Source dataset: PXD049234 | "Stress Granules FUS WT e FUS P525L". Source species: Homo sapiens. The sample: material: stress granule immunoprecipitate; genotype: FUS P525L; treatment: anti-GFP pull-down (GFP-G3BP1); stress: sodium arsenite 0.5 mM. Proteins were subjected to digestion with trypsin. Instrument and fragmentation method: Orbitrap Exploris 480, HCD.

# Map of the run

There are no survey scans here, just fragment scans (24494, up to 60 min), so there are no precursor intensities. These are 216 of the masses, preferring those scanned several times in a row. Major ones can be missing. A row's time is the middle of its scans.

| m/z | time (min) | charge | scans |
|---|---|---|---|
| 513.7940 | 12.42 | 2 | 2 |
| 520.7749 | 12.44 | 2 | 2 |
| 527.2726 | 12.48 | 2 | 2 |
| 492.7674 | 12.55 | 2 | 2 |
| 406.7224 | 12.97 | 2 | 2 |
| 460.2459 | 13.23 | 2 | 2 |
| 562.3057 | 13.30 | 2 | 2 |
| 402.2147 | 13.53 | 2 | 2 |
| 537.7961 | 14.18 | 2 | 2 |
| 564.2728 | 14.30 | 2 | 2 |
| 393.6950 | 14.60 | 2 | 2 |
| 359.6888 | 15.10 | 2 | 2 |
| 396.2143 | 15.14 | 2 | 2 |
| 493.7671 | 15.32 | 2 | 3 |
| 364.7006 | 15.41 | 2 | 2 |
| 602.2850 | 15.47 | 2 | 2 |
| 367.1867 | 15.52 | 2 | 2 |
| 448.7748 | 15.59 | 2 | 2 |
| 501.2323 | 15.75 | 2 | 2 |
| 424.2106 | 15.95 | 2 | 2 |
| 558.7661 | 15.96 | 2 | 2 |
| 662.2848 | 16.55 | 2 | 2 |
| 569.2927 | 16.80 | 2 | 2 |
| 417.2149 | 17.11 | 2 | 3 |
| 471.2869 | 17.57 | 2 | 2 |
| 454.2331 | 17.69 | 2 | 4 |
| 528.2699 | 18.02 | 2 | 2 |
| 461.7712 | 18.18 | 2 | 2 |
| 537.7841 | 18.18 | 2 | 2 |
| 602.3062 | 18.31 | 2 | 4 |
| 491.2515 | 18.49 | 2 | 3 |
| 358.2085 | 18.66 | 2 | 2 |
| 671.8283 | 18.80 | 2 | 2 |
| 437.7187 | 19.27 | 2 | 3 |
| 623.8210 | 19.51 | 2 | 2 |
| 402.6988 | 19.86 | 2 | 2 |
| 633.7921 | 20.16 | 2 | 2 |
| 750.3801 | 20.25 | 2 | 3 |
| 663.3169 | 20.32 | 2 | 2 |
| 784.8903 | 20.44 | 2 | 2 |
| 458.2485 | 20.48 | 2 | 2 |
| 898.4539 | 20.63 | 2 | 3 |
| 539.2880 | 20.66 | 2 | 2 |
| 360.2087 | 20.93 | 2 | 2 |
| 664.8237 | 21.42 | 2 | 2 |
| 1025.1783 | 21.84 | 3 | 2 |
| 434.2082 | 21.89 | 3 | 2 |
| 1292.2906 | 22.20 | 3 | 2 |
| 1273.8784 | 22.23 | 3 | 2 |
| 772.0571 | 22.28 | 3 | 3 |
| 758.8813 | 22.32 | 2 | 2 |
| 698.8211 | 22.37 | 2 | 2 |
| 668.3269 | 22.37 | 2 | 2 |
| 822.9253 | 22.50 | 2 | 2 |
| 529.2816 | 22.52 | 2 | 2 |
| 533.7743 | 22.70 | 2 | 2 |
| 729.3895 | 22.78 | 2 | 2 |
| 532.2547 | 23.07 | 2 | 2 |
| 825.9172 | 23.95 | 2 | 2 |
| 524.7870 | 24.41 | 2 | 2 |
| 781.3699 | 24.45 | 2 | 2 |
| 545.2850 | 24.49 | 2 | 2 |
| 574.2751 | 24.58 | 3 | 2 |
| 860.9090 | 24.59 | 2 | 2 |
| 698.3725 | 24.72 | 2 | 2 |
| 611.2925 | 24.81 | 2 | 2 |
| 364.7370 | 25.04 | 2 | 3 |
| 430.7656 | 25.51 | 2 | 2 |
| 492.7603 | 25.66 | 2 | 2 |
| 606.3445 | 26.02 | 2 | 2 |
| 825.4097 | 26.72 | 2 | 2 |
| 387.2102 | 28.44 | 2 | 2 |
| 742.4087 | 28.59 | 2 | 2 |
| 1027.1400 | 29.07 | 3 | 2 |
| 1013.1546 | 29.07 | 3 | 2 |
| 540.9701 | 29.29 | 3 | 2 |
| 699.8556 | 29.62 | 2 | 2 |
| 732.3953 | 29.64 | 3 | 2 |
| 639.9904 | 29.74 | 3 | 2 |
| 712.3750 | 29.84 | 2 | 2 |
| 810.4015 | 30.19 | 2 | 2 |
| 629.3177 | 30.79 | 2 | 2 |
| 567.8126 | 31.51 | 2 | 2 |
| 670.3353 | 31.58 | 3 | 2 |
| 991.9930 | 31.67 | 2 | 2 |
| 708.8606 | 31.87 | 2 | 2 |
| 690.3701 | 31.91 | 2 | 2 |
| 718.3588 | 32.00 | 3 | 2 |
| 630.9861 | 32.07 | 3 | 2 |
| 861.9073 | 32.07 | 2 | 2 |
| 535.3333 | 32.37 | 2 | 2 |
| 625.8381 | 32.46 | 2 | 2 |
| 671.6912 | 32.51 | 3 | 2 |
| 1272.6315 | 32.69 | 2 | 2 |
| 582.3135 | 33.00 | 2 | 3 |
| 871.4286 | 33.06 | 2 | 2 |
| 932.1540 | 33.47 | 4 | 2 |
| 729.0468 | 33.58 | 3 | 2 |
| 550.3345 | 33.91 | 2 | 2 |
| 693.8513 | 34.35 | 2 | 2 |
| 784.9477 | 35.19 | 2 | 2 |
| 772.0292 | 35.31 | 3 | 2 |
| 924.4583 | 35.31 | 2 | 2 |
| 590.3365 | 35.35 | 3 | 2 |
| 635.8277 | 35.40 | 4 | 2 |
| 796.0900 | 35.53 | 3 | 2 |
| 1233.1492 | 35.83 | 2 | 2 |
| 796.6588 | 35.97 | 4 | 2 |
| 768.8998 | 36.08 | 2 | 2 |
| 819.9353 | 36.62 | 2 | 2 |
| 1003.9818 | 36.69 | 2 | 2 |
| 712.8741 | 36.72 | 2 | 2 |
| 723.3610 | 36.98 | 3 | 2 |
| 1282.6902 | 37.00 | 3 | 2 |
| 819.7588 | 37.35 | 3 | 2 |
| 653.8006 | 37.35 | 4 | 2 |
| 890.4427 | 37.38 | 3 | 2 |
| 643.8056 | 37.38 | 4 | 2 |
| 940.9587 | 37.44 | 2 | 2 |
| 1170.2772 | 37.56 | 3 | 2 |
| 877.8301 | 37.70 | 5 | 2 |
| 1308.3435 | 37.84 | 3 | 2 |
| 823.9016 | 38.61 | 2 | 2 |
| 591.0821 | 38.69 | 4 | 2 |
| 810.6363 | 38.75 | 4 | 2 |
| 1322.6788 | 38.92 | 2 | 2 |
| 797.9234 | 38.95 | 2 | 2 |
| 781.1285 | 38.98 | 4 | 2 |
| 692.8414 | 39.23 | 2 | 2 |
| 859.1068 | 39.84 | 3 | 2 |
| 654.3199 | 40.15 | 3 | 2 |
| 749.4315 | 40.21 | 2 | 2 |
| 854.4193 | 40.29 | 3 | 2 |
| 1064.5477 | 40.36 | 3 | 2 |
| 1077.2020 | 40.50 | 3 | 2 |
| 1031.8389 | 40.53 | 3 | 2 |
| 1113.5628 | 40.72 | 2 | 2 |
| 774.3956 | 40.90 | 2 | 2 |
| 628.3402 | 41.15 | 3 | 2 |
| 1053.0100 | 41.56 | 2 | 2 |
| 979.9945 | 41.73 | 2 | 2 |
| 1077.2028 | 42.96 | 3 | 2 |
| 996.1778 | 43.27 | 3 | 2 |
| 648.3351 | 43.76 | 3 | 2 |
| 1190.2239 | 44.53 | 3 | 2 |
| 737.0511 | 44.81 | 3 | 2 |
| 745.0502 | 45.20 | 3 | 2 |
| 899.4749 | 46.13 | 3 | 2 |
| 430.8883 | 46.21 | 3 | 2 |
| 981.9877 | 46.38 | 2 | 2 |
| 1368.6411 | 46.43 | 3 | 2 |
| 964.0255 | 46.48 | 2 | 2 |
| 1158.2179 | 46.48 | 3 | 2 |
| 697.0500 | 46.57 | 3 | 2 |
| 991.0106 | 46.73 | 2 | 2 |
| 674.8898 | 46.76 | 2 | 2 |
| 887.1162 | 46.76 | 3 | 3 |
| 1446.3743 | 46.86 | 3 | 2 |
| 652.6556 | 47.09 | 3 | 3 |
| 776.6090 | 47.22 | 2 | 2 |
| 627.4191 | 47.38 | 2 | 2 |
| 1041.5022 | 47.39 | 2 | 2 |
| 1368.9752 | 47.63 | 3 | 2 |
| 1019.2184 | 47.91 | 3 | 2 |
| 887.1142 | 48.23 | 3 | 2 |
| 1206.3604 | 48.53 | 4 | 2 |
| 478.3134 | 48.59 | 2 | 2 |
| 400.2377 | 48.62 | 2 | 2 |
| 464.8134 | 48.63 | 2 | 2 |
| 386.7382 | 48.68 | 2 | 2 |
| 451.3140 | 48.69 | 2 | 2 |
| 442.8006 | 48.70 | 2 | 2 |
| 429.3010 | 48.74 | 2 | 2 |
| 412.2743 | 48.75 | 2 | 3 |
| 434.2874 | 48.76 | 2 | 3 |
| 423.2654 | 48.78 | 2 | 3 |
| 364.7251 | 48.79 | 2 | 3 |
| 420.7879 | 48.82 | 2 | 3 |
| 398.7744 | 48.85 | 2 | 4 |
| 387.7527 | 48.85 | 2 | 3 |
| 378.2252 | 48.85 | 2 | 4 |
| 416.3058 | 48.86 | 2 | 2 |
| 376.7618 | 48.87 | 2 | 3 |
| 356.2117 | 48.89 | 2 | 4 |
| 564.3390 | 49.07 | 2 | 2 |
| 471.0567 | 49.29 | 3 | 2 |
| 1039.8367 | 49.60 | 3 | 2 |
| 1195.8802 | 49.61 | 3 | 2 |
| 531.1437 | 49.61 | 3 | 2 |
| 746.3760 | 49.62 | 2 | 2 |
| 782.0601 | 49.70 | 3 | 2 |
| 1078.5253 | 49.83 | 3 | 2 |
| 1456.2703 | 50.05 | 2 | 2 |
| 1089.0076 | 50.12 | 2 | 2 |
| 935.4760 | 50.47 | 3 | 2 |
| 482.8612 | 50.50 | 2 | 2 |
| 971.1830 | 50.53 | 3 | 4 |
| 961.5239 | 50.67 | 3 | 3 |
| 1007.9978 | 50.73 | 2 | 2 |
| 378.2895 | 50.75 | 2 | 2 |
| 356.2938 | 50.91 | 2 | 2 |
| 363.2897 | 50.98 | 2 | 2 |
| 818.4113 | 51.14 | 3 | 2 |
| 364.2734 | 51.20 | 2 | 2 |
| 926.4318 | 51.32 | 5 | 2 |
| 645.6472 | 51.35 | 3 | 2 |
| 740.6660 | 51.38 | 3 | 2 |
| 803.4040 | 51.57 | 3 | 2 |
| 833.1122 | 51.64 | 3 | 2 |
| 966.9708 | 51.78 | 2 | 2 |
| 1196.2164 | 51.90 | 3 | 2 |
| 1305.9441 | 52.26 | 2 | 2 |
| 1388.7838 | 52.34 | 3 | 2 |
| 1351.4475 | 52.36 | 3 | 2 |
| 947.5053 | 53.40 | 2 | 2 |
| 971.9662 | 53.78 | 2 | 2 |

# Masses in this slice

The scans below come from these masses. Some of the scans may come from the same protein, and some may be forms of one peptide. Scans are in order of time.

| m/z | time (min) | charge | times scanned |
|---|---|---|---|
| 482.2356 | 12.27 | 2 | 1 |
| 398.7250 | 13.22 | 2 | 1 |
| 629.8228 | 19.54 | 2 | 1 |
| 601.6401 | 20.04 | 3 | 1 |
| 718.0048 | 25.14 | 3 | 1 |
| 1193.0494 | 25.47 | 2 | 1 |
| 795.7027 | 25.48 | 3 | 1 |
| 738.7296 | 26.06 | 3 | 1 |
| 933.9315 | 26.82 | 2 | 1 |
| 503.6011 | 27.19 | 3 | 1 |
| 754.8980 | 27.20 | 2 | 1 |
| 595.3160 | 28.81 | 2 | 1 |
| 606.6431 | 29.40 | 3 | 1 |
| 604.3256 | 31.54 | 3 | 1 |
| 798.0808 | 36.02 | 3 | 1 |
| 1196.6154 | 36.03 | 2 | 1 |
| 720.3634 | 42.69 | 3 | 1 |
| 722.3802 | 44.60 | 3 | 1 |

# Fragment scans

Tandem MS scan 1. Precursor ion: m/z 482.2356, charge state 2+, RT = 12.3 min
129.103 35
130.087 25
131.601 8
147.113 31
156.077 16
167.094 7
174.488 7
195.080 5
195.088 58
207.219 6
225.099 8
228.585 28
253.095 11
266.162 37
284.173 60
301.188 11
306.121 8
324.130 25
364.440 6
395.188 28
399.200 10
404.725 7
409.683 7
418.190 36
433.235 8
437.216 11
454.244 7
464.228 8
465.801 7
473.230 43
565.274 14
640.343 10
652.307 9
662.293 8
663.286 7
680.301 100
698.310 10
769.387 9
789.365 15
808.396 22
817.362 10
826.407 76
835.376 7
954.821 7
Labelled peaks:
y1 +K 147.113
y2 +H 284.173
y3 +D 399.200
y5 +LQ 640.343
y6 +E 769.387
y7 +G 826.407
b2 +HG 195.088
b3 +E 324.130
b4 +L 437.216
b5 +Q 565.274
b6 +D 680.301
b7 +H 817.362
y1-H2O 129.103
y1-NH3 130.087
y2-H2O 266.162
y7-H2O 808.396
b3-H2O 306.121
b6-H2O 662.293
a2 167.094
a6 652.307
a7 789.365
prec-H2O²⁺ 473.230
DH-CO internal 225.099
DH internal 253.095
Possible peptides:
  HGELQDHK, 0.99
Protein: Centrosome-associated protein CEP250 (CEP250, Q9BV73)

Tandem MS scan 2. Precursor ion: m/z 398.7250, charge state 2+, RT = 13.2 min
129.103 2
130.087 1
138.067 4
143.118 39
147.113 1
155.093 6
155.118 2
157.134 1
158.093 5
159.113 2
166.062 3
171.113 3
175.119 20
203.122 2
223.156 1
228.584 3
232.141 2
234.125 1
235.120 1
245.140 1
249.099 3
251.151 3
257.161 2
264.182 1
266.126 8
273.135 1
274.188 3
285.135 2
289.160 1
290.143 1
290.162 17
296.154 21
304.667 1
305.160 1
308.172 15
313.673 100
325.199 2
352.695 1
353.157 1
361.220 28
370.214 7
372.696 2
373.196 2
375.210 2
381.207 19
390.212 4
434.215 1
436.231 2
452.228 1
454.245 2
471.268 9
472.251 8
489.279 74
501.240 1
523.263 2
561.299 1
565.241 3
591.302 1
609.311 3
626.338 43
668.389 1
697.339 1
Labelled peaks:
y1 +R 175.119
y2 +V 274.188
y3 +S 361.220
y4 +Q 489.279
y4²⁺ 245.140
y5 +H 626.338
y5²⁺ 313.673
y6²⁺ +L 370.214
b2 +GL 171.113
b3 +H 308.172
b4 +Q 436.231
b5 +S 523.263
y1-NH3 158.093
y2-NH3 257.161
y4-H2O 471.268
y4-NH3 472.251
y5-NH3 609.311
y5-H2O²⁺ 304.667
y5-NH3²⁺ 305.160
b3-H2O 290.162
a2 143.118
prec-NH3²⁺ 390.212
LH-CO internal 223.156
LH internal 251.151
HQ internal 266.126
HQS internal 353.157
HQSV internal 452.228
Possible peptides:
  GLHQSVR, 0.99
Protein: Centrosome-associated protein CEP250 (CEP250, Q9BV73)

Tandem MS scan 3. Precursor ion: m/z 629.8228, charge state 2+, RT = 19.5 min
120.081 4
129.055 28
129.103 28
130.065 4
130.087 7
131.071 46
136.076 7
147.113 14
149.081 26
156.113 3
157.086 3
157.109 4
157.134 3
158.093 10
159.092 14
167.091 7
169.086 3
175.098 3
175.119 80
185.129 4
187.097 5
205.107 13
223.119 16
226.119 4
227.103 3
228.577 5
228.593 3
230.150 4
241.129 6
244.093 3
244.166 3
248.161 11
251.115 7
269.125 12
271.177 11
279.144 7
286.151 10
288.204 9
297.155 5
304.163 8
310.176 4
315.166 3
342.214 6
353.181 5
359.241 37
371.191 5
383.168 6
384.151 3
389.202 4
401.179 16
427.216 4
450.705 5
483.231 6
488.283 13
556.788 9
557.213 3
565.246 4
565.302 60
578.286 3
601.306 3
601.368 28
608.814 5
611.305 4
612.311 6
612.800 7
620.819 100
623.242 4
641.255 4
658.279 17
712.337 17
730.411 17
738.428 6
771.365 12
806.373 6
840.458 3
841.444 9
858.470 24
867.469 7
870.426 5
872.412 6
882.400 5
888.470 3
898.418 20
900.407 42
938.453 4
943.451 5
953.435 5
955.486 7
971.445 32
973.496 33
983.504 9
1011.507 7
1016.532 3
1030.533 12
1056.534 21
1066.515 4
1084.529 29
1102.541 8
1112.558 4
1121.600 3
Labelled peaks:
y1 +R 175.119
y2 +L 288.204
y3 +A 359.241
y4 +E 488.283
y5 +L 601.368
y6 +E 730.411
y7 +Q 858.470
y8 +D 973.496
y9²⁺ +R 565.302
b2 +ER 286.151
b3 +D 401.179
b5 +QE 658.279
b6 +L 771.365
b7 +E 900.407
b7²⁺ 450.705
b8 +A 971.445
b9 +L 1084.529
y1-H2O 157.109
y1-NH3 158.093
y2-NH3 271.177
y3-NH3 342.214
y7-H2O 840.458
y7-NH3 841.444
y8-H2O 955.486
y9-NH3²⁺ 556.788
b2-NH3 269.125
b3-H2O 383.168
b3-NH3 384.151
b5-NH3 641.255
b7-H2O 882.400
b8-H2O 953.435
b9-H2O 1066.515
a7 872.412
a8 943.451
a9 1056.534
prec-H2O²⁺ 620.819
AL-CO internal 157.134
AL internal 185.129
DQ internal 244.093
QEL-H2O internal 353.181
QEL internal 371.191
Possible peptides:
  ERDQELEALR, 0.99
Protein: Centrosome-associated protein CEP250 (CEP250, Q9BV73)

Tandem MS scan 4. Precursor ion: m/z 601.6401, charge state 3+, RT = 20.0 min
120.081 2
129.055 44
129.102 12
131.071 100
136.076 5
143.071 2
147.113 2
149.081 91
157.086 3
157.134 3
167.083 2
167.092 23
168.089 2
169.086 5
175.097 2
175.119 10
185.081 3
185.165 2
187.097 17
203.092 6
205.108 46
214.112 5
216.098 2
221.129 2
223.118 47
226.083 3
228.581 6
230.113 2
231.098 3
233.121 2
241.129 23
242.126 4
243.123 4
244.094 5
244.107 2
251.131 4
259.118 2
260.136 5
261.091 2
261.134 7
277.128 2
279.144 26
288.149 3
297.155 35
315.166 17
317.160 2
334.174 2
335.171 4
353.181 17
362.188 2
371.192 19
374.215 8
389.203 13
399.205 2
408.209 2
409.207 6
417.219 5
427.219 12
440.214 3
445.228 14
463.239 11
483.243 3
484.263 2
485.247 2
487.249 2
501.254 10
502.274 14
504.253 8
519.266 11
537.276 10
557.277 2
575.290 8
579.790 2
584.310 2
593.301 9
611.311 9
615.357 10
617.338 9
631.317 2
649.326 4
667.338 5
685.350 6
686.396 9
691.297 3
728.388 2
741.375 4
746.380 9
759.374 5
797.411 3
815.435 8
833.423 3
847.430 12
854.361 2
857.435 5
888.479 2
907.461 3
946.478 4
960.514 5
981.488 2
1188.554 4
Labelled peaks:
y1 +R 175.119
y3 +AQ 374.215
y4 +Q 502.274
y5 +I 615.357
y6 +A 686.396
y7 +E 815.435
y8 +M 946.478
b6 728.388
b7 +E 857.435
b10 +MEA 1188.554
y4-H2O 484.263
y4-NH3 485.247
Possible peptides:
  LKEQQTEMEAIQAQR, 0.90
Protein: Centrosome-associated protein CEP250 (CEP250, Q9BV73)

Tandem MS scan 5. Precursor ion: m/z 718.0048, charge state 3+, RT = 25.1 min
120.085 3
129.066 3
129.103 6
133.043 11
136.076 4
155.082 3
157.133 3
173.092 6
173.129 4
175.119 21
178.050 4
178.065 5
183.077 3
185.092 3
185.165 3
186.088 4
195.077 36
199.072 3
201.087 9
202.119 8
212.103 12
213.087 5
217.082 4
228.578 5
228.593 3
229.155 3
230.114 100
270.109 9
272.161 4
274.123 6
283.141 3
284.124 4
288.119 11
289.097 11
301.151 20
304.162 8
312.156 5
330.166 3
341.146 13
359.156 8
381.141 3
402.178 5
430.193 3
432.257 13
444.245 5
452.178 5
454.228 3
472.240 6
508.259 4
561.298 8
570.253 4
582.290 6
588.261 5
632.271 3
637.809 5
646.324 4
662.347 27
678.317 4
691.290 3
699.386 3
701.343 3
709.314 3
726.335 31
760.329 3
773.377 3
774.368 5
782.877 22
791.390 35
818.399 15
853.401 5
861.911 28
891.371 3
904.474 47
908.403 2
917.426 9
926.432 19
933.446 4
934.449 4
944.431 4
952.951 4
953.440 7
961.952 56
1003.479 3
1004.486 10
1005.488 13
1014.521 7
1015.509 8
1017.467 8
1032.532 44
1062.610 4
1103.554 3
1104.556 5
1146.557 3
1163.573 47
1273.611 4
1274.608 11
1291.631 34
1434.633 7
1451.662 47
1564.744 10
Labelled peaks:
y1 +R 175.119
y2 +E 304.162
y3 +K 432.257
y4 +E 561.298
y5 +T 662.347
y6 +E 791.390
y7 +L 904.474
y8 +Q 1032.532
y9 +M 1163.573
y9²⁺ 582.290
y10 +Q 1291.631
y10²⁺ 646.324
y11 +C[+57.0215] 1451.662
y11²⁺ 726.335
y12 +L 1564.744
y12²⁺ 782.877
y13²⁺ +A 818.399
y14²⁺ +S 861.911
y15²⁺ +E 926.432
y16²⁺ +A 961.952
b2 +TQ 230.114
b3 +A 301.151
b4 +E 430.193
b6 +SA 588.261
b7 +L 701.343
y6-H2O 773.377
y6-NH3 774.368
y8-H2O 1014.521
y8-NH3 1015.509
y8-NH3²⁺ 508.259
y9-NH3 1146.557
y10-H2O 1273.611
y10-NH3 1274.608
y10-NH3²⁺ 637.809
y11-NH3 1434.633
y14-NH3²⁺ 853.401
y15-H2O²⁺ 917.426
y16-H2O²⁺ 952.951
y16-NH3²⁺ 953.440
y17-NH3²⁺ 1017.467
b2-H2O 212.103
b2-NH3 213.087
b3-H2O 283.141
b3-NH3 284.124
b6-H2O 570.253
a2 202.119
AE-CO internal 173.092
AE-H2O internal 183.077
ES-H2O internal 199.072
AE internal 201.087
ES internal 217.082
AES-H2O internal 270.109
SAL internal 272.161
LC[+57.0215] internal 274.123
AES internal 288.119
C[+57.0215]Q internal 289.097
AESA internal 359.156
LC[+57.0215]Q internal 402.178
QLET internal 472.240
imm C(cam) 133.043
Possible peptides:
  TQAESALC[+57.0215]QMQLETEKER, 0.99
Protein: Centrosome-associated protein CEP250 (CEP250, Q9BV73)

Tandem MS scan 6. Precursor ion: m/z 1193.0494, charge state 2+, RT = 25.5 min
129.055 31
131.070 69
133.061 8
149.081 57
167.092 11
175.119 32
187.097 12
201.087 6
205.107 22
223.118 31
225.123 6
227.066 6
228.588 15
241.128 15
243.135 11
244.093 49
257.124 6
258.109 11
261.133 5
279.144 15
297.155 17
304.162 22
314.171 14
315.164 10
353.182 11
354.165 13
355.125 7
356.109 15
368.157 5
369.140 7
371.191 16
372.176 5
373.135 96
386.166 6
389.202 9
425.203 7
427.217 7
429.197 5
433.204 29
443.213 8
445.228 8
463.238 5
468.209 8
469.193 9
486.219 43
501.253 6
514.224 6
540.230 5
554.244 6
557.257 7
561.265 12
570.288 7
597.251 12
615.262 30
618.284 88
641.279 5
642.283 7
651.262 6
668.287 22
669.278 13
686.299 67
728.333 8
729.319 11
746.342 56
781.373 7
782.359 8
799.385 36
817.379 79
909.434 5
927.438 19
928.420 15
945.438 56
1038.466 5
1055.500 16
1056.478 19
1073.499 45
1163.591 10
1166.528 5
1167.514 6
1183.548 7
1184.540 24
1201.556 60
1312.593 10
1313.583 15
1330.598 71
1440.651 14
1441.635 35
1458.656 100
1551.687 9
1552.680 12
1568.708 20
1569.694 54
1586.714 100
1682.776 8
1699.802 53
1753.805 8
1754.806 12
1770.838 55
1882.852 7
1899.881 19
Labelled peaks:
y1 +R 175.119
y2 +E 304.162
y3 +E 433.204
y4 +Q 561.265
y5 +G 618.284
y6 +Q 746.342
y7 +A 817.379
y8 +Q 945.438
y9 +Q 1073.499
y10 +Q 1201.556
y11 +E 1330.598
y12 +Q 1458.656
y13 +Q 1586.714
y14 +L 1699.802
y15 +A 1770.838
y16 +E 1899.881
b2 +DQ 244.093
b3 +E 373.135
b4 +L 486.219
b5 +E 615.262
b6 +A 686.299
b7 +L 799.385
b8 +Q 927.438
b9 +Q 1055.500
b10 +E 1184.540
b11 +Q 1312.593
b12 +Q 1440.651
b13 +Q 1568.708
y6-H2O 728.333
y6-NH3 729.319
y8-NH3 928.420
y9-NH3 1056.478
y10-H2O 1183.548
y11-NH3 1313.583
y12-NH3 1441.635
y13-NH3 1569.694
y14-NH3 1682.776
y15-NH3 1753.805
y16-NH3 1882.852
b2-NH3 227.066
b3-H2O 355.125
b3-NH3 356.109
b4-H2O 468.209
b4-NH3 469.193
b5-H2O 597.251
b6-H2O 668.287
b6-NH3 669.278
b7-H2O 781.373
b7-NH3 782.359
b8-H2O 909.434
b9-NH3 1038.466
b10-H2O 1166.528
b10-NH3 1167.514
b13-NH3 1551.687
EA internal 201.087
EL-H2O internal 225.123
EL internal 243.135
QQ internal 257.124
QE internal 258.109
LEA internal 314.171
QEL-H2O internal 353.182
ELE-H2O internal 354.165
QQE-H2O internal 368.157
QEL internal 371.191
ELE internal 372.176
QQE internal 386.166
ELEA internal 443.213
QQEQ internal 514.224
b13-NH3+i 1552.680
y15-NH3+i 1754.806
Possible peptides:
  DQELEALQQEQQQAQGQEER, 0.99
Protein: Centrosome-associated protein CEP250 (CEP250, Q9BV73)

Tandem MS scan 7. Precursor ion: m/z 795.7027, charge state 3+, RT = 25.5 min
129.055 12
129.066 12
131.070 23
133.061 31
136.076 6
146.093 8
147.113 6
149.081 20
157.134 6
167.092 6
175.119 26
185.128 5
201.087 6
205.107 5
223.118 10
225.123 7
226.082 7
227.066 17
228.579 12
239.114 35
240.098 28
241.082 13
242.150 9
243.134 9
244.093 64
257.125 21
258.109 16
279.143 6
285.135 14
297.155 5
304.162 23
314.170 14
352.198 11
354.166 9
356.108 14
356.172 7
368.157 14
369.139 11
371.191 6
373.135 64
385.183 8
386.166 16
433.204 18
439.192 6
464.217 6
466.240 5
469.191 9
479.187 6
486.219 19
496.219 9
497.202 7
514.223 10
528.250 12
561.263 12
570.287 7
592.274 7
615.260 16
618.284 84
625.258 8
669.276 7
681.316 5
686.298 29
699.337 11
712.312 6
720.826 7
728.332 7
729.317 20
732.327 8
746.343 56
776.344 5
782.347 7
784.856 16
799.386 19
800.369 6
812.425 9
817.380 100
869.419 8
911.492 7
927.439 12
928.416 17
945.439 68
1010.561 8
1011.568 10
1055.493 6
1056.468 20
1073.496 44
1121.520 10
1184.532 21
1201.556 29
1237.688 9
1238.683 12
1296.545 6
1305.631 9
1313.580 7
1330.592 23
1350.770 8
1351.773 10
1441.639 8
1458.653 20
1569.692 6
The same neutral mass as scan 6, at another charge and at about the same time. Recurring here: that scan's y5, y6, y7, y8, y9, y10, y11 and y12.
Labelled peaks:
y1 +R 175.119
y2 +E 304.162
y3 +E 433.204
y4 +Q 561.263
y5 +G 618.284
y6 +Q 746.343
y7 +A 817.380
y8 +Q 945.439
y9 +Q 1073.496
y10 +Q 1201.556
y11 +E 1330.592
y12 +Q 1458.653
b2 +DQ 244.093
b3 +E 373.135
b4 +L 486.219
b5 +E 615.260
b6 +A 686.298
b7 +L 799.386
b8 +Q 927.439
b9 +Q 1055.493
y6-H2O 728.332
y6-NH3 729.317
y8-NH3 928.416
y8-H2O²⁺ 464.217
y9-NH3 1056.468
y9-H2O²⁺ 528.250
y10-H2O²⁺ 592.274
y11-NH3 1313.580
y12-NH3 1441.639
y12-H2O²⁺ 720.826
y13-NH3 1569.692
y13-H2O²⁺ 784.856
b2-H2O 226.082
b2-NH3 227.066
b3-NH3 356.108
b4-NH3 469.191
b6-NH3 669.276
AL-CO internal 157.134
AL internal 185.128
EA internal 201.087
EL-H2O internal 225.123
QE-H2O internal 240.098
LQ internal 242.150
EL internal 243.134
QQ internal 257.125
QE internal 258.109
LEA internal 314.170
QQE-H2O internal 368.157
QEL internal 371.191
QQQ internal 385.183
QQE internal 386.166
QQEQ internal 514.223
Possible peptides:
  DQELEALQQEQQQAQGQEER, 0.99
Protein: Centrosome-associated protein CEP250 (CEP250, Q9BV73)

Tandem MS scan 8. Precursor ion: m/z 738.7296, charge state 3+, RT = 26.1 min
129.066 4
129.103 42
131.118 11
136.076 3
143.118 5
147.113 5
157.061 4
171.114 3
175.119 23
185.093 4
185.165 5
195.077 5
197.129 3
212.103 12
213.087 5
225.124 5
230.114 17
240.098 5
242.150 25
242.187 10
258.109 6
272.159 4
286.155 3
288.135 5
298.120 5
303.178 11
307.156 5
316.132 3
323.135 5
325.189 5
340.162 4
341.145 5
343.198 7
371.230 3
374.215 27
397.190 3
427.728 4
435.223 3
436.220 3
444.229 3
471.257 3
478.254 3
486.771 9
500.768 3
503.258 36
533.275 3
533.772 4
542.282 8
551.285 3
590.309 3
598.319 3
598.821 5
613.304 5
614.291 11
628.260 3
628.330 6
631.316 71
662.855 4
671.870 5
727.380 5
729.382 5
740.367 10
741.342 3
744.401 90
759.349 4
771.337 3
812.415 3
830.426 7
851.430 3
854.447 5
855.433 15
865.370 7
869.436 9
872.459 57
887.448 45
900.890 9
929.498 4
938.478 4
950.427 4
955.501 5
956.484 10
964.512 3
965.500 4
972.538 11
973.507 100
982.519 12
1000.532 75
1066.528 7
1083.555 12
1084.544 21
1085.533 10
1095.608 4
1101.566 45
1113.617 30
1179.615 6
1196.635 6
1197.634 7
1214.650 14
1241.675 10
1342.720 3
Labelled peaks:
y1 +R 175.119
y2 +Q 303.178
y3 +A 374.215
y4 +E 503.258
y5 +Q 631.316
y6 +L 744.401
y7 +Q 872.459
y8 +T 973.507
y9 +Q 1101.566
y9²⁺ 551.285
y10 +L 1214.650
b2 +LK 242.187
b3 +E 371.230
b5 +QE 628.330
b6 +T 729.382
b7 +T 830.426
b8 +G 887.448
b8²⁺ 444.229
b9 +I 1000.532
b9²⁺ 500.768
b10 +L 1113.617
b11 +Q 1241.675
b12 +T 1342.720
b12²⁺ 671.870
y5-H2O 613.304
y5-NH3 614.291
y5-H2O²⁺ 307.156
y6-NH3 727.380
y7-H2O 854.447
y7-NH3 855.433
y7-H2O²⁺ 427.728
y8-H2O 955.501
y8-NH3 956.484
y8-H2O²⁺ 478.254
y9-H2O 1083.555
y9-NH3 1084.544
y9-H2O²⁺ 542.282
y10-H2O 1196.635
y10-NH3 1197.634
y10-H2O²⁺ 598.821
b7-H2O 812.415
b8-H2O 869.436
b8-H2O²⁺ 435.223
b9-H2O 982.519
b10-H2O 1095.608
b12-H2O²⁺ 662.855
a9 972.538
GI-CO internal 143.118
GI internal 171.114
QT-H2O internal 212.103
QT internal 230.114
EQ-H2O internal 240.098
LQ internal 242.150
EQ internal 258.109
TGI internal 272.159
LQT-H2O internal 325.189
LQT internal 343.198
LQTQ internal 471.257
Possible peptides:
  LKEQETTGILQTQLQEAQR, 0.98
Protein: Centrosome-associated protein CEP250 (CEP250, Q9BV73)

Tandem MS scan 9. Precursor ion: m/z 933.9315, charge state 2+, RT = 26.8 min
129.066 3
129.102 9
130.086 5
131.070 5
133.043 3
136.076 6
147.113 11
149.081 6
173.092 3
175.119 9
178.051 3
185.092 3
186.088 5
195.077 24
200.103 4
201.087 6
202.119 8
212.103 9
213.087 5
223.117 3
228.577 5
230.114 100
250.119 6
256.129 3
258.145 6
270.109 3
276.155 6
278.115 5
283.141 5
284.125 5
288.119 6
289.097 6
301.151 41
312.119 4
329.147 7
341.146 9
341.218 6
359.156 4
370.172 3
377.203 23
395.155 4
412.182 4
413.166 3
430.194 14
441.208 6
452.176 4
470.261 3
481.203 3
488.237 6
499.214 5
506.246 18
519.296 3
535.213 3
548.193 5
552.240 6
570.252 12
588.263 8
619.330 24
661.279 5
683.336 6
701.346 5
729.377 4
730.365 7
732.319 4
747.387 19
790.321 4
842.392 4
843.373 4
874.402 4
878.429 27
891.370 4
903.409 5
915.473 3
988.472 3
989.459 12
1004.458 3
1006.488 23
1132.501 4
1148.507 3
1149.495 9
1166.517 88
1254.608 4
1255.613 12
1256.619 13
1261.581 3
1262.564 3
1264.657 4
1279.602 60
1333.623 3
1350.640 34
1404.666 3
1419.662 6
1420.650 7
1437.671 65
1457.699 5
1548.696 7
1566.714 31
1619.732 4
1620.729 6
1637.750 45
Relative to scan 5, the neutral mass is about 285.14 Da lighter. Shared peaks include scan 5's b2, b3, b4, b6 and b7. Moved by the same mass: that scan's y3 to 147.113 (y1 here), y4 to 276.155 (y2 here), y5 to 377.203 (y3 here), y6 to 506.246 (y4 here), y7 to 619.330 (y5 here).
Labelled peaks:
y1 +K 147.113
y2 +E 276.155
y3 +T 377.203
y4 +E 506.246
y5 +L 619.330
y6 +Q 747.387
y7 +M 878.429
y8 +Q 1006.488
y9 +C[+57.0215] 1166.517
y10 +L 1279.602
y11 +A 1350.640
y12 +S 1437.671
y13 +E 1566.714
y14 +A 1637.750
b2 +TQ 230.114
b3 +A 301.151
b4 +E 430.194
b6 +SA 588.263
b7 +L 701.346
y1-H2O 129.102
y1-NH3 130.086
y2-H2O 258.145
y4-H2O 488.237
y6-H2O 729.377
y6-NH3 730.365
y8-H2O 988.472
y8-NH3 989.459
y9-H2O 1148.507
y9-NH3 1149.495
y10-H2O 1261.581
y10-NH3 1262.564
y11-NH3 1333.623
y12-H2O 1419.662
y12-NH3 1420.650
y13-H2O 1548.696
y14-H2O 1619.732
y14-NH3 1620.729
y15-H2O²⁺ 874.402
b2-H2O 212.103
b2-NH3 213.087
b3-H2O 283.141
b3-NH3 284.125
b4-H2O 412.182
b4-NH3 413.166
b5-H2O 499.214
b6-H2O 570.252
b7-H2O 683.336
b8-H2O 843.373
a2 202.119
AE-CO internal 173.092
QA internal 200.103
AE internal 201.087
AES-H2O internal 270.109
AES internal 288.119
C[+57.0215]Q internal 289.097
QAE internal 329.147
AESA internal 359.156
C[+57.0215]QMQ internal 548.193
imm C(cam) 133.043
Possible peptides:
  TQAESALC[+57.0215]QMQLETEK, 0.99
Protein: Centrosome-associated protein CEP250 (CEP250, Q9BV73)

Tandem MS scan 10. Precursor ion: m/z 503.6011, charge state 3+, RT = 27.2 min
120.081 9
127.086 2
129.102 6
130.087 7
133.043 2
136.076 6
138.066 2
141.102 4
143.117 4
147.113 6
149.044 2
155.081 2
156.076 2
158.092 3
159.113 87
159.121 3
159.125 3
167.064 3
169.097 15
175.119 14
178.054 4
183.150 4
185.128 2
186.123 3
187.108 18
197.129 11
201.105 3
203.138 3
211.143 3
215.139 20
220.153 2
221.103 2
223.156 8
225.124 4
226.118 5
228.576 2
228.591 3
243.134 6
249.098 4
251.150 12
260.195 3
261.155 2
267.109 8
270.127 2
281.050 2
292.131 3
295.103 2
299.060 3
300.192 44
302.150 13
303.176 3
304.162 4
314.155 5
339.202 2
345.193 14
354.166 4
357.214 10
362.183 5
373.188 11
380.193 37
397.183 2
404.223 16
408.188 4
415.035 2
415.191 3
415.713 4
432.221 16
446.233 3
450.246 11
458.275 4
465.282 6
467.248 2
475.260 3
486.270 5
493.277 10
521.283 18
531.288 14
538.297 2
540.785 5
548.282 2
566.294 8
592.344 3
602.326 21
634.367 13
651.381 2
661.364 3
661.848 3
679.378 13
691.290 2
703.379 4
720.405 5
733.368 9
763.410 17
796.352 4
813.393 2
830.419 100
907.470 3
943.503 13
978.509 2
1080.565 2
Labelled peaks:
y1 +R 175.119
y2 +E 304.162
y3 +Q 432.221
y4 +V 531.288
y5 +A 602.326
y6 +M 733.368
y7 +P 830.419
y7²⁺ 415.713
y8 +L 943.503
y9 +H 1080.565
y9²⁺ 540.785
y11²⁺ +LE 661.848
b2 +SV 187.108
b3 +L 300.192
b5 +EH 566.294
b6 +L 679.378
b8 +PM 907.470
b9 +A 978.509
y1-NH3 158.092
y3-NH3 415.191
y7-NH3 813.393
b2-H2O 169.097
b5-H2O 548.282
b6-H2O 661.364
a2 159.113
a5 538.297
a6 651.381
LP-CO internal 183.150
LP internal 211.143
LE-CO internal 215.139
HL-CO internal 223.156
LE-H2O internal 225.124
LE internal 243.134
EH-H2O internal 249.098
HL internal 251.150
EH internal 267.109
LEH-H2O internal 362.183
LEH internal 380.193
LEHL internal 493.277
Possible peptides:
  SVLEHLPMAVQER, 0.99
Protein: Centrosome-associated protein CEP250 (CEP250, Q9BV73)

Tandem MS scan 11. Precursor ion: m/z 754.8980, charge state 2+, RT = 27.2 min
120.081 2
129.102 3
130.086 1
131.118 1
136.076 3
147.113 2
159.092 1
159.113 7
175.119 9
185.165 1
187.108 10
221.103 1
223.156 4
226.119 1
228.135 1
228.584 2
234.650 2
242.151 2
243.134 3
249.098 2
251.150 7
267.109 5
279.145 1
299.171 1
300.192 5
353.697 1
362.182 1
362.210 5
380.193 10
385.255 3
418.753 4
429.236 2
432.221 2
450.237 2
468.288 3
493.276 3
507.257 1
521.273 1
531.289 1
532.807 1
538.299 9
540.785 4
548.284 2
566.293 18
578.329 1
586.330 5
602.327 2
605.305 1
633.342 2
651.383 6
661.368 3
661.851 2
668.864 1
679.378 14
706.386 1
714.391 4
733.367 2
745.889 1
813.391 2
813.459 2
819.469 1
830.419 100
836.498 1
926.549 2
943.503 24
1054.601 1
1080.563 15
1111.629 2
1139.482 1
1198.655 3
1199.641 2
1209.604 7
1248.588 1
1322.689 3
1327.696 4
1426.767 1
Same neutral mass as scan 10, in a different charge state and at about the same time. Recurring here: that scan's y4, y5, y6, y7, y8, y9, y9²⁺ and y11²⁺.
Labelled peaks:
y1 +R 175.119
y3 +QE 432.221
y4 +V 531.289
y5 +A 602.327
y6 +M 733.367
y7 +P 830.419
y8 +L 943.503
y9 +H 1080.563
y9²⁺ 540.785
y10 +E 1209.604
y10²⁺ 605.305
y11 +L 1322.689
y11²⁺ 661.851
b2 +SV 187.108
b3 +L 300.192
b4 +E 429.236
b5 +H 566.293
b6 +L 679.378
y7-NH3 813.391
b5-H2O 548.284
b6-H2O 661.368
a2 159.113
a5 538.299
a6 651.383
prec-H2O²⁺ 745.889
HL-CO internal 223.156
VQ internal 228.135
LE internal 243.134
EH-H2O internal 249.098
HL internal 251.150
EH internal 267.109
AVQ internal 299.171
LEH-H2O internal 362.182
LEH internal 380.193
LEHL internal 493.276
Possible peptides:
  SVLEHLPMAVQER, 0.99
Protein: Centrosome-associated protein CEP250 (CEP250, Q9BV73)

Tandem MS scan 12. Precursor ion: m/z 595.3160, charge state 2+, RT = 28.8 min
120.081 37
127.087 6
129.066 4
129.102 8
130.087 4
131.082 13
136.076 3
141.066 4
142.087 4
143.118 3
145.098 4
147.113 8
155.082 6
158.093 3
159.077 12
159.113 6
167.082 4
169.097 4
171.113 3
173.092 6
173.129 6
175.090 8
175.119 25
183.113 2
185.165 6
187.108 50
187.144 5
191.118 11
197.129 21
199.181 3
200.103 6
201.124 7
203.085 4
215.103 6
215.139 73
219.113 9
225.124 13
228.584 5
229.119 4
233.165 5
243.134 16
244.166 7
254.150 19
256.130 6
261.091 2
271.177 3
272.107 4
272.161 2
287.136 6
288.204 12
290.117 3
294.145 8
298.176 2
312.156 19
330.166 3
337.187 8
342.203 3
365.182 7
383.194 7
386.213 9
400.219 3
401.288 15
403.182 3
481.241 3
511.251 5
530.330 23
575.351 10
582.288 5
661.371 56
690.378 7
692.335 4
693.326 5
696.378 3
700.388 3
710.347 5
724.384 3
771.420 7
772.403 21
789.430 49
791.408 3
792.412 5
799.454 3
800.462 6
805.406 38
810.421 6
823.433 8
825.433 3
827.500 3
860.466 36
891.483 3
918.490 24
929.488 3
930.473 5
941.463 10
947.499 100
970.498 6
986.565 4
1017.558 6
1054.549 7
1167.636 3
Labelled peaks:
y1 +R 175.119
y2 +L 288.204
y3 +L 401.288
y4 +E 530.330
y5 +M 661.371
y6 +Q 789.430
y7 +A 860.466
y8 +S 947.499
b2 +EL 243.134
b3 +S 330.166
y1-NH3 158.093
y2-NH3 271.177
y6-H2O 771.420
y6-NH3 772.403
y6-H2O²⁺ 386.213
y8-H2O 929.488
y8-NH3 930.473
b2-H2O 225.124
b3-H2O 312.156
b4-H2O 383.194
b5-H2O 511.251
a2 215.139
SA-CO internal 131.082
SA-H2O internal 141.066
SA internal 159.077
LS-CO internal 173.129
LS-H2O internal 183.113
AQ internal 200.103
LS internal 201.124
LSA-H2O internal 254.150
ME internal 261.091
LSA internal 272.161
SAQ internal 287.136
LSAQ internal 400.219
Possible peptides:
  ELSAQMELLR, 0.99
Protein: Centrosome-associated protein CEP250 (CEP250, Q9BV73)

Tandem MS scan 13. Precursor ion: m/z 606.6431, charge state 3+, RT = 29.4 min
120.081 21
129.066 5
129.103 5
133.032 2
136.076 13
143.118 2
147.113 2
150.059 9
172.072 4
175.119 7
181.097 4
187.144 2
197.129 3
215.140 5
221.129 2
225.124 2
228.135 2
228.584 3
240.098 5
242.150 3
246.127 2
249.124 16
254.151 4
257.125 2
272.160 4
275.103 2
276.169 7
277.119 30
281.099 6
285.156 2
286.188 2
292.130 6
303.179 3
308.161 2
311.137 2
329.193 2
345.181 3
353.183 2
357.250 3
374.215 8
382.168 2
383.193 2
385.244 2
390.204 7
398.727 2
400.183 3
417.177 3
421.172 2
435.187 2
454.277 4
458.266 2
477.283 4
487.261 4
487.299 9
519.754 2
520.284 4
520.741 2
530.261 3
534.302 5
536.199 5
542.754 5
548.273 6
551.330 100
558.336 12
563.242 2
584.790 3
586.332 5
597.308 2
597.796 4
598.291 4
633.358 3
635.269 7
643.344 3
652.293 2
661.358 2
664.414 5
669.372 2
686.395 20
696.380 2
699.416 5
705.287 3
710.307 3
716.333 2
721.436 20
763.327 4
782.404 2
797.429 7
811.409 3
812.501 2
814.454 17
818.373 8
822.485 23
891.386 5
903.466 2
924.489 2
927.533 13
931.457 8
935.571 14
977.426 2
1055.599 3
Labelled peaks:
y1 +R 175.119
y2 +Q 303.179
y3 +A 374.215
y4 +L 487.299
y5 +A 558.336
y6 +Q 686.395
y7 +Q 814.454
y8 +L 927.533
y9 +Q 1055.599
b2 +YQ 292.130
b3 +E 421.172
b4 +D 536.199
b5 +V 635.269
b6 +Q 763.327
b7 +Q 891.386
y6-NH3 669.372
y7-NH3 797.429
y11-NH3²⁺ 633.358
b2-NH3 275.103
imm Y 136.076
Possible peptides:
  YQEDVQQLQQALAQR, 0.99
Protein: Centrosome-associated protein CEP250 (CEP250, Q9BV73)

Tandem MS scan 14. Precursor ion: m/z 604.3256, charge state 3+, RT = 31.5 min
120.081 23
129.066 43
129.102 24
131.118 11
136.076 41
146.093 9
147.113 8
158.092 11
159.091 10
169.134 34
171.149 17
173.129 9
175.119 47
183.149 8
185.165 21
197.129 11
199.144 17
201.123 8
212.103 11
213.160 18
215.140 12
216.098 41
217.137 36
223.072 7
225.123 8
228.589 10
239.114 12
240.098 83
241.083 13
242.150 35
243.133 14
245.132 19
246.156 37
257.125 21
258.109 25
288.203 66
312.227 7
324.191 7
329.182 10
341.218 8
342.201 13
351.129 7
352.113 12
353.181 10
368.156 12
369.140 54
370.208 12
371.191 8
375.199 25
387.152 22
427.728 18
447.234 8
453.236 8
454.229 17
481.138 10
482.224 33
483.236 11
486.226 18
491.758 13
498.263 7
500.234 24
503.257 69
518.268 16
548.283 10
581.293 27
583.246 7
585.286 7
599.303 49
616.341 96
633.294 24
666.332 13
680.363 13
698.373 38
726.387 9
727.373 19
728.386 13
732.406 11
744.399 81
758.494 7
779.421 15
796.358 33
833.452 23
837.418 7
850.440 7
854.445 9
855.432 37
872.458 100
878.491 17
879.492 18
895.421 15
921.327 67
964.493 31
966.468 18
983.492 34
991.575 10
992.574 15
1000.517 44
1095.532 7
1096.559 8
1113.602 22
Labelled peaks:
y1 +R 175.119
y2 +A 246.156
y3 +E 375.199
y4 +Q 503.257
y5 +L 616.341
y6 +Q 744.399
y7 +Q 872.458
y8 +Q 1000.517
y9 +L 1113.602
b2 +EQ 258.109
b3 +E 387.152
b4 +I 500.234
b5 +V 599.303
b6 +V 698.373
y1-NH3 158.092
y4-NH3 486.226
y6-H2O 726.387
y6-NH3 727.373
y7-H2O 854.445
y7-NH3 855.432
y7-H2O²⁺ 427.728
y8-NH3 983.492
y8-H2O²⁺ 491.758
b2-H2O 240.098
b2-NH3 241.083
b3-H2O 369.140
b4-H2O 482.224
b5-H2O 581.293
b6-H2O 680.363
VV-CO internal 171.149
IV-CO internal 185.165
VV internal 199.144
IV internal 213.160
EI-CO internal 215.140
EI-H2O internal 225.123
LQ internal 242.150
EI internal 243.133
QQ internal 257.125
IVV internal 312.227
EIV-H2O internal 324.191
VLQ internal 341.218
EIV internal 342.201
QEI-H2O internal 353.181
LQQ internal 370.208
QEI internal 371.191
Possible peptides:
  EQEIVVLQQQLQEAR, 0.99
Protein: Centrosome-associated protein CEP250 (CEP250, Q9BV73)

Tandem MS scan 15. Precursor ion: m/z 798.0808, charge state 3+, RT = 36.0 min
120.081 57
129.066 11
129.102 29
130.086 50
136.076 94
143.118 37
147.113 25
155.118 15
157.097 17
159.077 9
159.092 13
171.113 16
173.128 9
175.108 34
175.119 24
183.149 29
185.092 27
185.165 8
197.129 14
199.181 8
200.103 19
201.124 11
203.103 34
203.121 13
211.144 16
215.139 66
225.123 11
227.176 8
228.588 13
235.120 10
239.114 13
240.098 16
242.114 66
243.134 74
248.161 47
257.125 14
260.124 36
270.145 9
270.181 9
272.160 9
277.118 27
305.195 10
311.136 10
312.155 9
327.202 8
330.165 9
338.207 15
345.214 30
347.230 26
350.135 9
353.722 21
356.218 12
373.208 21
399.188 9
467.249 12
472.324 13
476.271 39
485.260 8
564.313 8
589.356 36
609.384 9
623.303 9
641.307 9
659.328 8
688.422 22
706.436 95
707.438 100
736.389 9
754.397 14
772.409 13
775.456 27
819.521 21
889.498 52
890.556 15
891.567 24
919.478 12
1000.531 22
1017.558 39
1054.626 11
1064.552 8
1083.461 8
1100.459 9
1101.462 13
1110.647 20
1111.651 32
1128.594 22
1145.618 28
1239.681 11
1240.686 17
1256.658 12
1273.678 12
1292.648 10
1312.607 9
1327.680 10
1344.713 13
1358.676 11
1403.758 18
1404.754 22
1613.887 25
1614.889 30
Labelled peaks:
y1 +K 147.113
y2 +T 248.161
y3 +V 347.230
y4 +E 476.271
y5 +I 589.356
y6 +V 688.422
y7 +S 775.456
y8 +N 889.498
y9 +Q 1017.558
y10 +Q 1145.618
y11 +Q 1273.678
y12 +A 1344.713
b2 +EL 243.134
b3 +L 356.218
b4 +E 485.260
b6 +SS 659.328
b7 +L 772.409
b8 +F 919.478
y1-H2O 129.102
y1-NH3 130.086
y9-NH3 1000.531
y10-NH3 1128.594
y11-NH3 1256.658
y12-NH3 1327.680
b2-H2O 225.123
b3-H2O 338.207
b4-H2O 467.249
b7-H2O 754.397
a2 215.139
LES-H2O internal 312.155
LES internal 330.165
imm F 120.081
Possible peptides:
  ELLESSLFEAQQQNSVIEVTK, 0.99
Protein: Centrosome-associated protein CEP250 (CEP250, Q9BV73)
Likely interfering peptide: TTGIVMDSGDGVTHTVPIYEGYALPHAILR (4+, m/z 796.66): y1 175.119, b2 203.103, b3 260.124, b4 373.208, y4 472.324, y5 609.384, y6 706.436, y7 819.521, y8 890.556, y10 1110.647, y11 1239.681

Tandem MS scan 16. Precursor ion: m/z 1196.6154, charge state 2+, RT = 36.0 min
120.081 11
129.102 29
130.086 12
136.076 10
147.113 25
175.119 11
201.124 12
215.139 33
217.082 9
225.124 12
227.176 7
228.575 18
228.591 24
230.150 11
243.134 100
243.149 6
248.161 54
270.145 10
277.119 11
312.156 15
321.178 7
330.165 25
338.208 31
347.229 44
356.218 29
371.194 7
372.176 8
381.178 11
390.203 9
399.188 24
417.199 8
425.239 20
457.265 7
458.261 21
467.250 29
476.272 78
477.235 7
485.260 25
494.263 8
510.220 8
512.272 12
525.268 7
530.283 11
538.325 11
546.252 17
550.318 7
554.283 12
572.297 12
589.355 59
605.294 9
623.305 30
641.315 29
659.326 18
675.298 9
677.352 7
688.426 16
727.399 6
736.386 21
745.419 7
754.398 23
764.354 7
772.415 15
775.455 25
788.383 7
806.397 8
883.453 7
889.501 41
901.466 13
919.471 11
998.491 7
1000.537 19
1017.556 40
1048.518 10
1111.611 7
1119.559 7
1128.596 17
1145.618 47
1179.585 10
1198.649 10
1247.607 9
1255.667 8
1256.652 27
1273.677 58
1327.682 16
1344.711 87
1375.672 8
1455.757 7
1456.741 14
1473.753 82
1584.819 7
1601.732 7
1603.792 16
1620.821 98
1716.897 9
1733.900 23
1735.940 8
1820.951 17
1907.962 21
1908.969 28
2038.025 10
The same neutral mass as scan 15, in a different charge state and at about the same time. Shared peaks include that scan's y5, y6, y7, y8, y9, y10, y11 and y12.
Labelled peaks:
y1 +K 147.113
y2 +T 248.161
y3 +V 347.229
y4 +E 476.272
y5 +I 589.355
y6 +V 688.426
y7 +S 775.455
y8 +N 889.501
y9 +Q 1017.556
y10 +Q 1145.618
y11 +Q 1273.677
y12 +A 1344.711
y13 +E 1473.753
y14 +F 1620.821
y15 +L 1733.900
y16 +S 1820.951
y17 +S 1907.962
b2 +EL 243.134
b3 +L 356.218
b4 +E 485.260
b5 +S 572.297
b6 +S 659.326
b7 +L 772.415
b8 +F 919.471
b9 +E 1048.518
b10 +A 1119.559
b11 +Q 1247.607
b12 +Q 1375.672
y1-H2O 129.102
y1-NH3 130.086
y2-H2O 230.150
y4-H2O 458.261
y9-NH3 1000.537
y10-NH3 1128.596
y11-H2O 1255.667
y11-NH3 1256.652
y12-NH3 1327.682
y13-H2O 1455.757
y13-NH3 1456.741
y14-NH3 1603.792
y15-NH3 1716.897
b2-H2O 225.124
b3-H2O 338.208
b4-H2O 467.250
b5-H2O 554.283
b6-H2O 641.315
b7-H2O 754.398
b8-H2O 901.466
a2 215.139
a4 457.265
SL internal 201.124
ES internal 217.082
LL internal 227.176
FE internal 277.119
LES-H2O internal 312.156
LES internal 330.165
LFE internal 390.203
LESS internal 417.199
SLFE internal 477.235
imm F 120.081
y17+i 1908.969
Possible peptides:
  ELLESSLFEAQQQNSVIEVTK, 0.99
Protein: Centrosome-associated protein CEP250 (CEP250, Q9BV73)

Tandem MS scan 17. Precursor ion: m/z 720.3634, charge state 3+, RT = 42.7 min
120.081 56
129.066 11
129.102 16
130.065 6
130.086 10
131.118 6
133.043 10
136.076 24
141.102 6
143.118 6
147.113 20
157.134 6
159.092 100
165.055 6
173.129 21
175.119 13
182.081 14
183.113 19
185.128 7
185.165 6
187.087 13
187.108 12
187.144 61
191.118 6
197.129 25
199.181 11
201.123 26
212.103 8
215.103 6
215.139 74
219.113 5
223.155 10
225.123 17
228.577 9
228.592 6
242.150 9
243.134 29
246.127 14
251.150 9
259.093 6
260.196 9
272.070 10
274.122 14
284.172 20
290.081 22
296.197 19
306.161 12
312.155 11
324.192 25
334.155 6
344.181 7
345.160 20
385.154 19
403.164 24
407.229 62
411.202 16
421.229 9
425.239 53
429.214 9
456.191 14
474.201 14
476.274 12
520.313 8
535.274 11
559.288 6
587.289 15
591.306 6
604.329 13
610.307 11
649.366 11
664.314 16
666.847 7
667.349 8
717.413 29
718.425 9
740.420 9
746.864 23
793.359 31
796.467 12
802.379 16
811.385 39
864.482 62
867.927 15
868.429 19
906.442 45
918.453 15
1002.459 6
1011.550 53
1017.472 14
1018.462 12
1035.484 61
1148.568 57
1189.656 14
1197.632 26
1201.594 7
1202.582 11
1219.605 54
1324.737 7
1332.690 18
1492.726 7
Labelled peaks:
y1 +K 147.113
y2 +H 284.172
y3 +H 421.229
y4 +N 535.274
y5 +E 664.314
y6 +E 793.359
y7 +L 906.442
y8 +E 1035.484
y9 +L 1148.568
y10 +A 1219.605
y10²⁺ 610.307
y11 +L 1332.690
y11²⁺ 666.847
y12 +C[+57.0215] 1492.726
y12²⁺ 746.864
y13²⁺ +E 811.385
y14²⁺ +L 867.927
y15²⁺ +T 918.453
b2 +[-17.0265]-QL 225.123
b3 +V 324.192
b4 +T 425.239
y1-H2O 129.102
y1-NH3 130.086
y8-H2O 1017.472
y8-NH3 1018.462
y10-H2O 1201.594
y10-NH3 1202.582
y13-H2O²⁺ 802.379
b4-H2O 407.229
b5-H2O 520.313
a2 197.129
a3 296.197
TLE internal 344.181
C[+57.0215]LA internal 345.160
LEC[+57.0215]-H2O internal 385.154
LEC[+57.0215] internal 403.164
EC[+57.0215]LA internal 474.201
imm C(cam) 133.043
y11²⁺+i 667.349
y14²⁺+i 868.429
Possible peptides:
  [-17.0265]-QLVTLEC[+57.0215]LALELEENHHK, 0.99
Protein: Centrosome-associated protein CEP250 (CEP250, Q9BV73)

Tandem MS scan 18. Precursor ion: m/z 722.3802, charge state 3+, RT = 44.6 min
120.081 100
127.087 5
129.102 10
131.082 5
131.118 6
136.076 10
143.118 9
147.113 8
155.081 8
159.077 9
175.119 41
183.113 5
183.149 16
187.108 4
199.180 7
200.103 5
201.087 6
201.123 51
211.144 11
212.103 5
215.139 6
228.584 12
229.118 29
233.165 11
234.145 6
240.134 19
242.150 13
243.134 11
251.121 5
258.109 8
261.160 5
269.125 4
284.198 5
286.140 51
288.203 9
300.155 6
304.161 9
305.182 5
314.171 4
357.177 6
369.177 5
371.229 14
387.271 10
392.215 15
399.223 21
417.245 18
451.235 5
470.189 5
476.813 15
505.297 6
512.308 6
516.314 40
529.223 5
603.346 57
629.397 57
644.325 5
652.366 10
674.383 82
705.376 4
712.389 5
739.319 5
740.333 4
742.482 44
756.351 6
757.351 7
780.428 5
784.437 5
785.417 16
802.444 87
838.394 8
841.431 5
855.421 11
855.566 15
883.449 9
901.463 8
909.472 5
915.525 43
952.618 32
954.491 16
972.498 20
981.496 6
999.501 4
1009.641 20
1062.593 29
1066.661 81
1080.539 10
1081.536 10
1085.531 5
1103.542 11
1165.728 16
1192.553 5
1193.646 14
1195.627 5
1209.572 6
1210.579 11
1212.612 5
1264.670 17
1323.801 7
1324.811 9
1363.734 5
Labelled peaks:
y1 +R 175.119
y2 +E 304.161
y3 +L 417.245
y4 +V 516.314
y5 +S 603.346
y6 +A 674.383
y7 +Q 802.444
y8 +L 915.525
y9 +F 1062.593
y11 +AM 1264.670
y12 +V 1363.734
y17²⁺ 954.491
b2 +AS 159.077
b9 901.463
b10 +A 972.498
b11 +M 1103.542
y7-H2O 784.437
y7-NH3 785.417
b3-H2O 240.134
b9-H2O 883.449
b11-H2O 1085.531
a2 131.082
SL-H2O internal 183.113
SV internal 187.108
QA internal 200.103
SL internal 201.123
LE-CO internal 215.139
EV internal 229.118
FL-CO internal 233.165
LQ internal 242.150
LE internal 243.134
QE internal 258.109
FL internal 261.160
QEV internal 357.177
ASVL internal 371.229
imm F 120.081
Possible peptides:
  ASVSSLQEVAMFLQASVLER, 0.99
Protein: Centrosome-associated protein CEP250 (CEP250, Q9BV73)
Likely interfering peptide: LGEDNINVVEGNEQFISASK (3+, m/z 721.69): y1 147.113, y2 234.145, b3 300.155, y3 305.182, y4 392.215, y5 505.297, b5 529.223, y6 652.366, b7 756.351, y7 780.428, b8 855.421, y8 909.472, y11 1209.572

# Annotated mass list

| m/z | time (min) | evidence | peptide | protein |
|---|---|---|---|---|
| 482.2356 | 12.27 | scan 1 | HGELQDHK | CEP250 |
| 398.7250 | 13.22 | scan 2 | GLHQSVR | CEP250 |
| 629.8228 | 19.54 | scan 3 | ERDQELEALR | CEP250 |
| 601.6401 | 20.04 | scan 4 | LKEQQTEMEAIQAQR | CEP250 |
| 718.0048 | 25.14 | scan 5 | TQAESALC[+57.0215]QMQLETEKER | CEP250 |
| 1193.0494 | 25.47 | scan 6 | DQELEALQQEQQQAQGQEER | CEP250 |
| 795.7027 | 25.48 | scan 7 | DQELEALQQEQQQAQGQEER | CEP250 |
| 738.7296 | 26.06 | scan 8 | LKEQETTGILQTQLQEAQR | CEP250 |
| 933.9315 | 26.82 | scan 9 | TQAESALC[+57.0215]QMQLETEK | CEP250 |
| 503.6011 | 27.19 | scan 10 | SVLEHLPMAVQER | CEP250 |
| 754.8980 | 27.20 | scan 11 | SVLEHLPMAVQER | CEP250 |
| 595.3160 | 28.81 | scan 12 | ELSAQMELLR | CEP250 |
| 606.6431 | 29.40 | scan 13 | YQEDVQQLQQALAQR | CEP250 |
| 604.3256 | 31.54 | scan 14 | EQEIVVLQQQLQEAR | CEP250 |
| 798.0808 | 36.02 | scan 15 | ELLESSLFEAQQQNSVIEVTK | CEP250 |
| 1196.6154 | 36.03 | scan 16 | ELLESSLFEAQQQNSVIEVTK | CEP250 |
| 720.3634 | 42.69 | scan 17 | [-17.0265]-QLVTLEC[+57.0215]LALELEENHHK | CEP250 |
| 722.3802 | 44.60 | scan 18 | ASVSSLQEVAMFLQASVLER | CEP250 |

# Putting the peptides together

- Scans 1, 2, 3, 4, 5, 6, 7, 8, 9, 10, 11, 12, 13, 14, 15, 16, 17 and 18: 15 peptides of Centrosome-associated protein CEP250 (CEP250, Q9BV73). These scans cover residues 767-787, 891-905, 910-927, 960-978, 1098-1107, 1487-1499, 1551-1568, 1777-1791, 1816-1835, 1858-1865, 1937-1946, 2033-2047, 2091-2097 and 2185-2204 of its 2442 residues.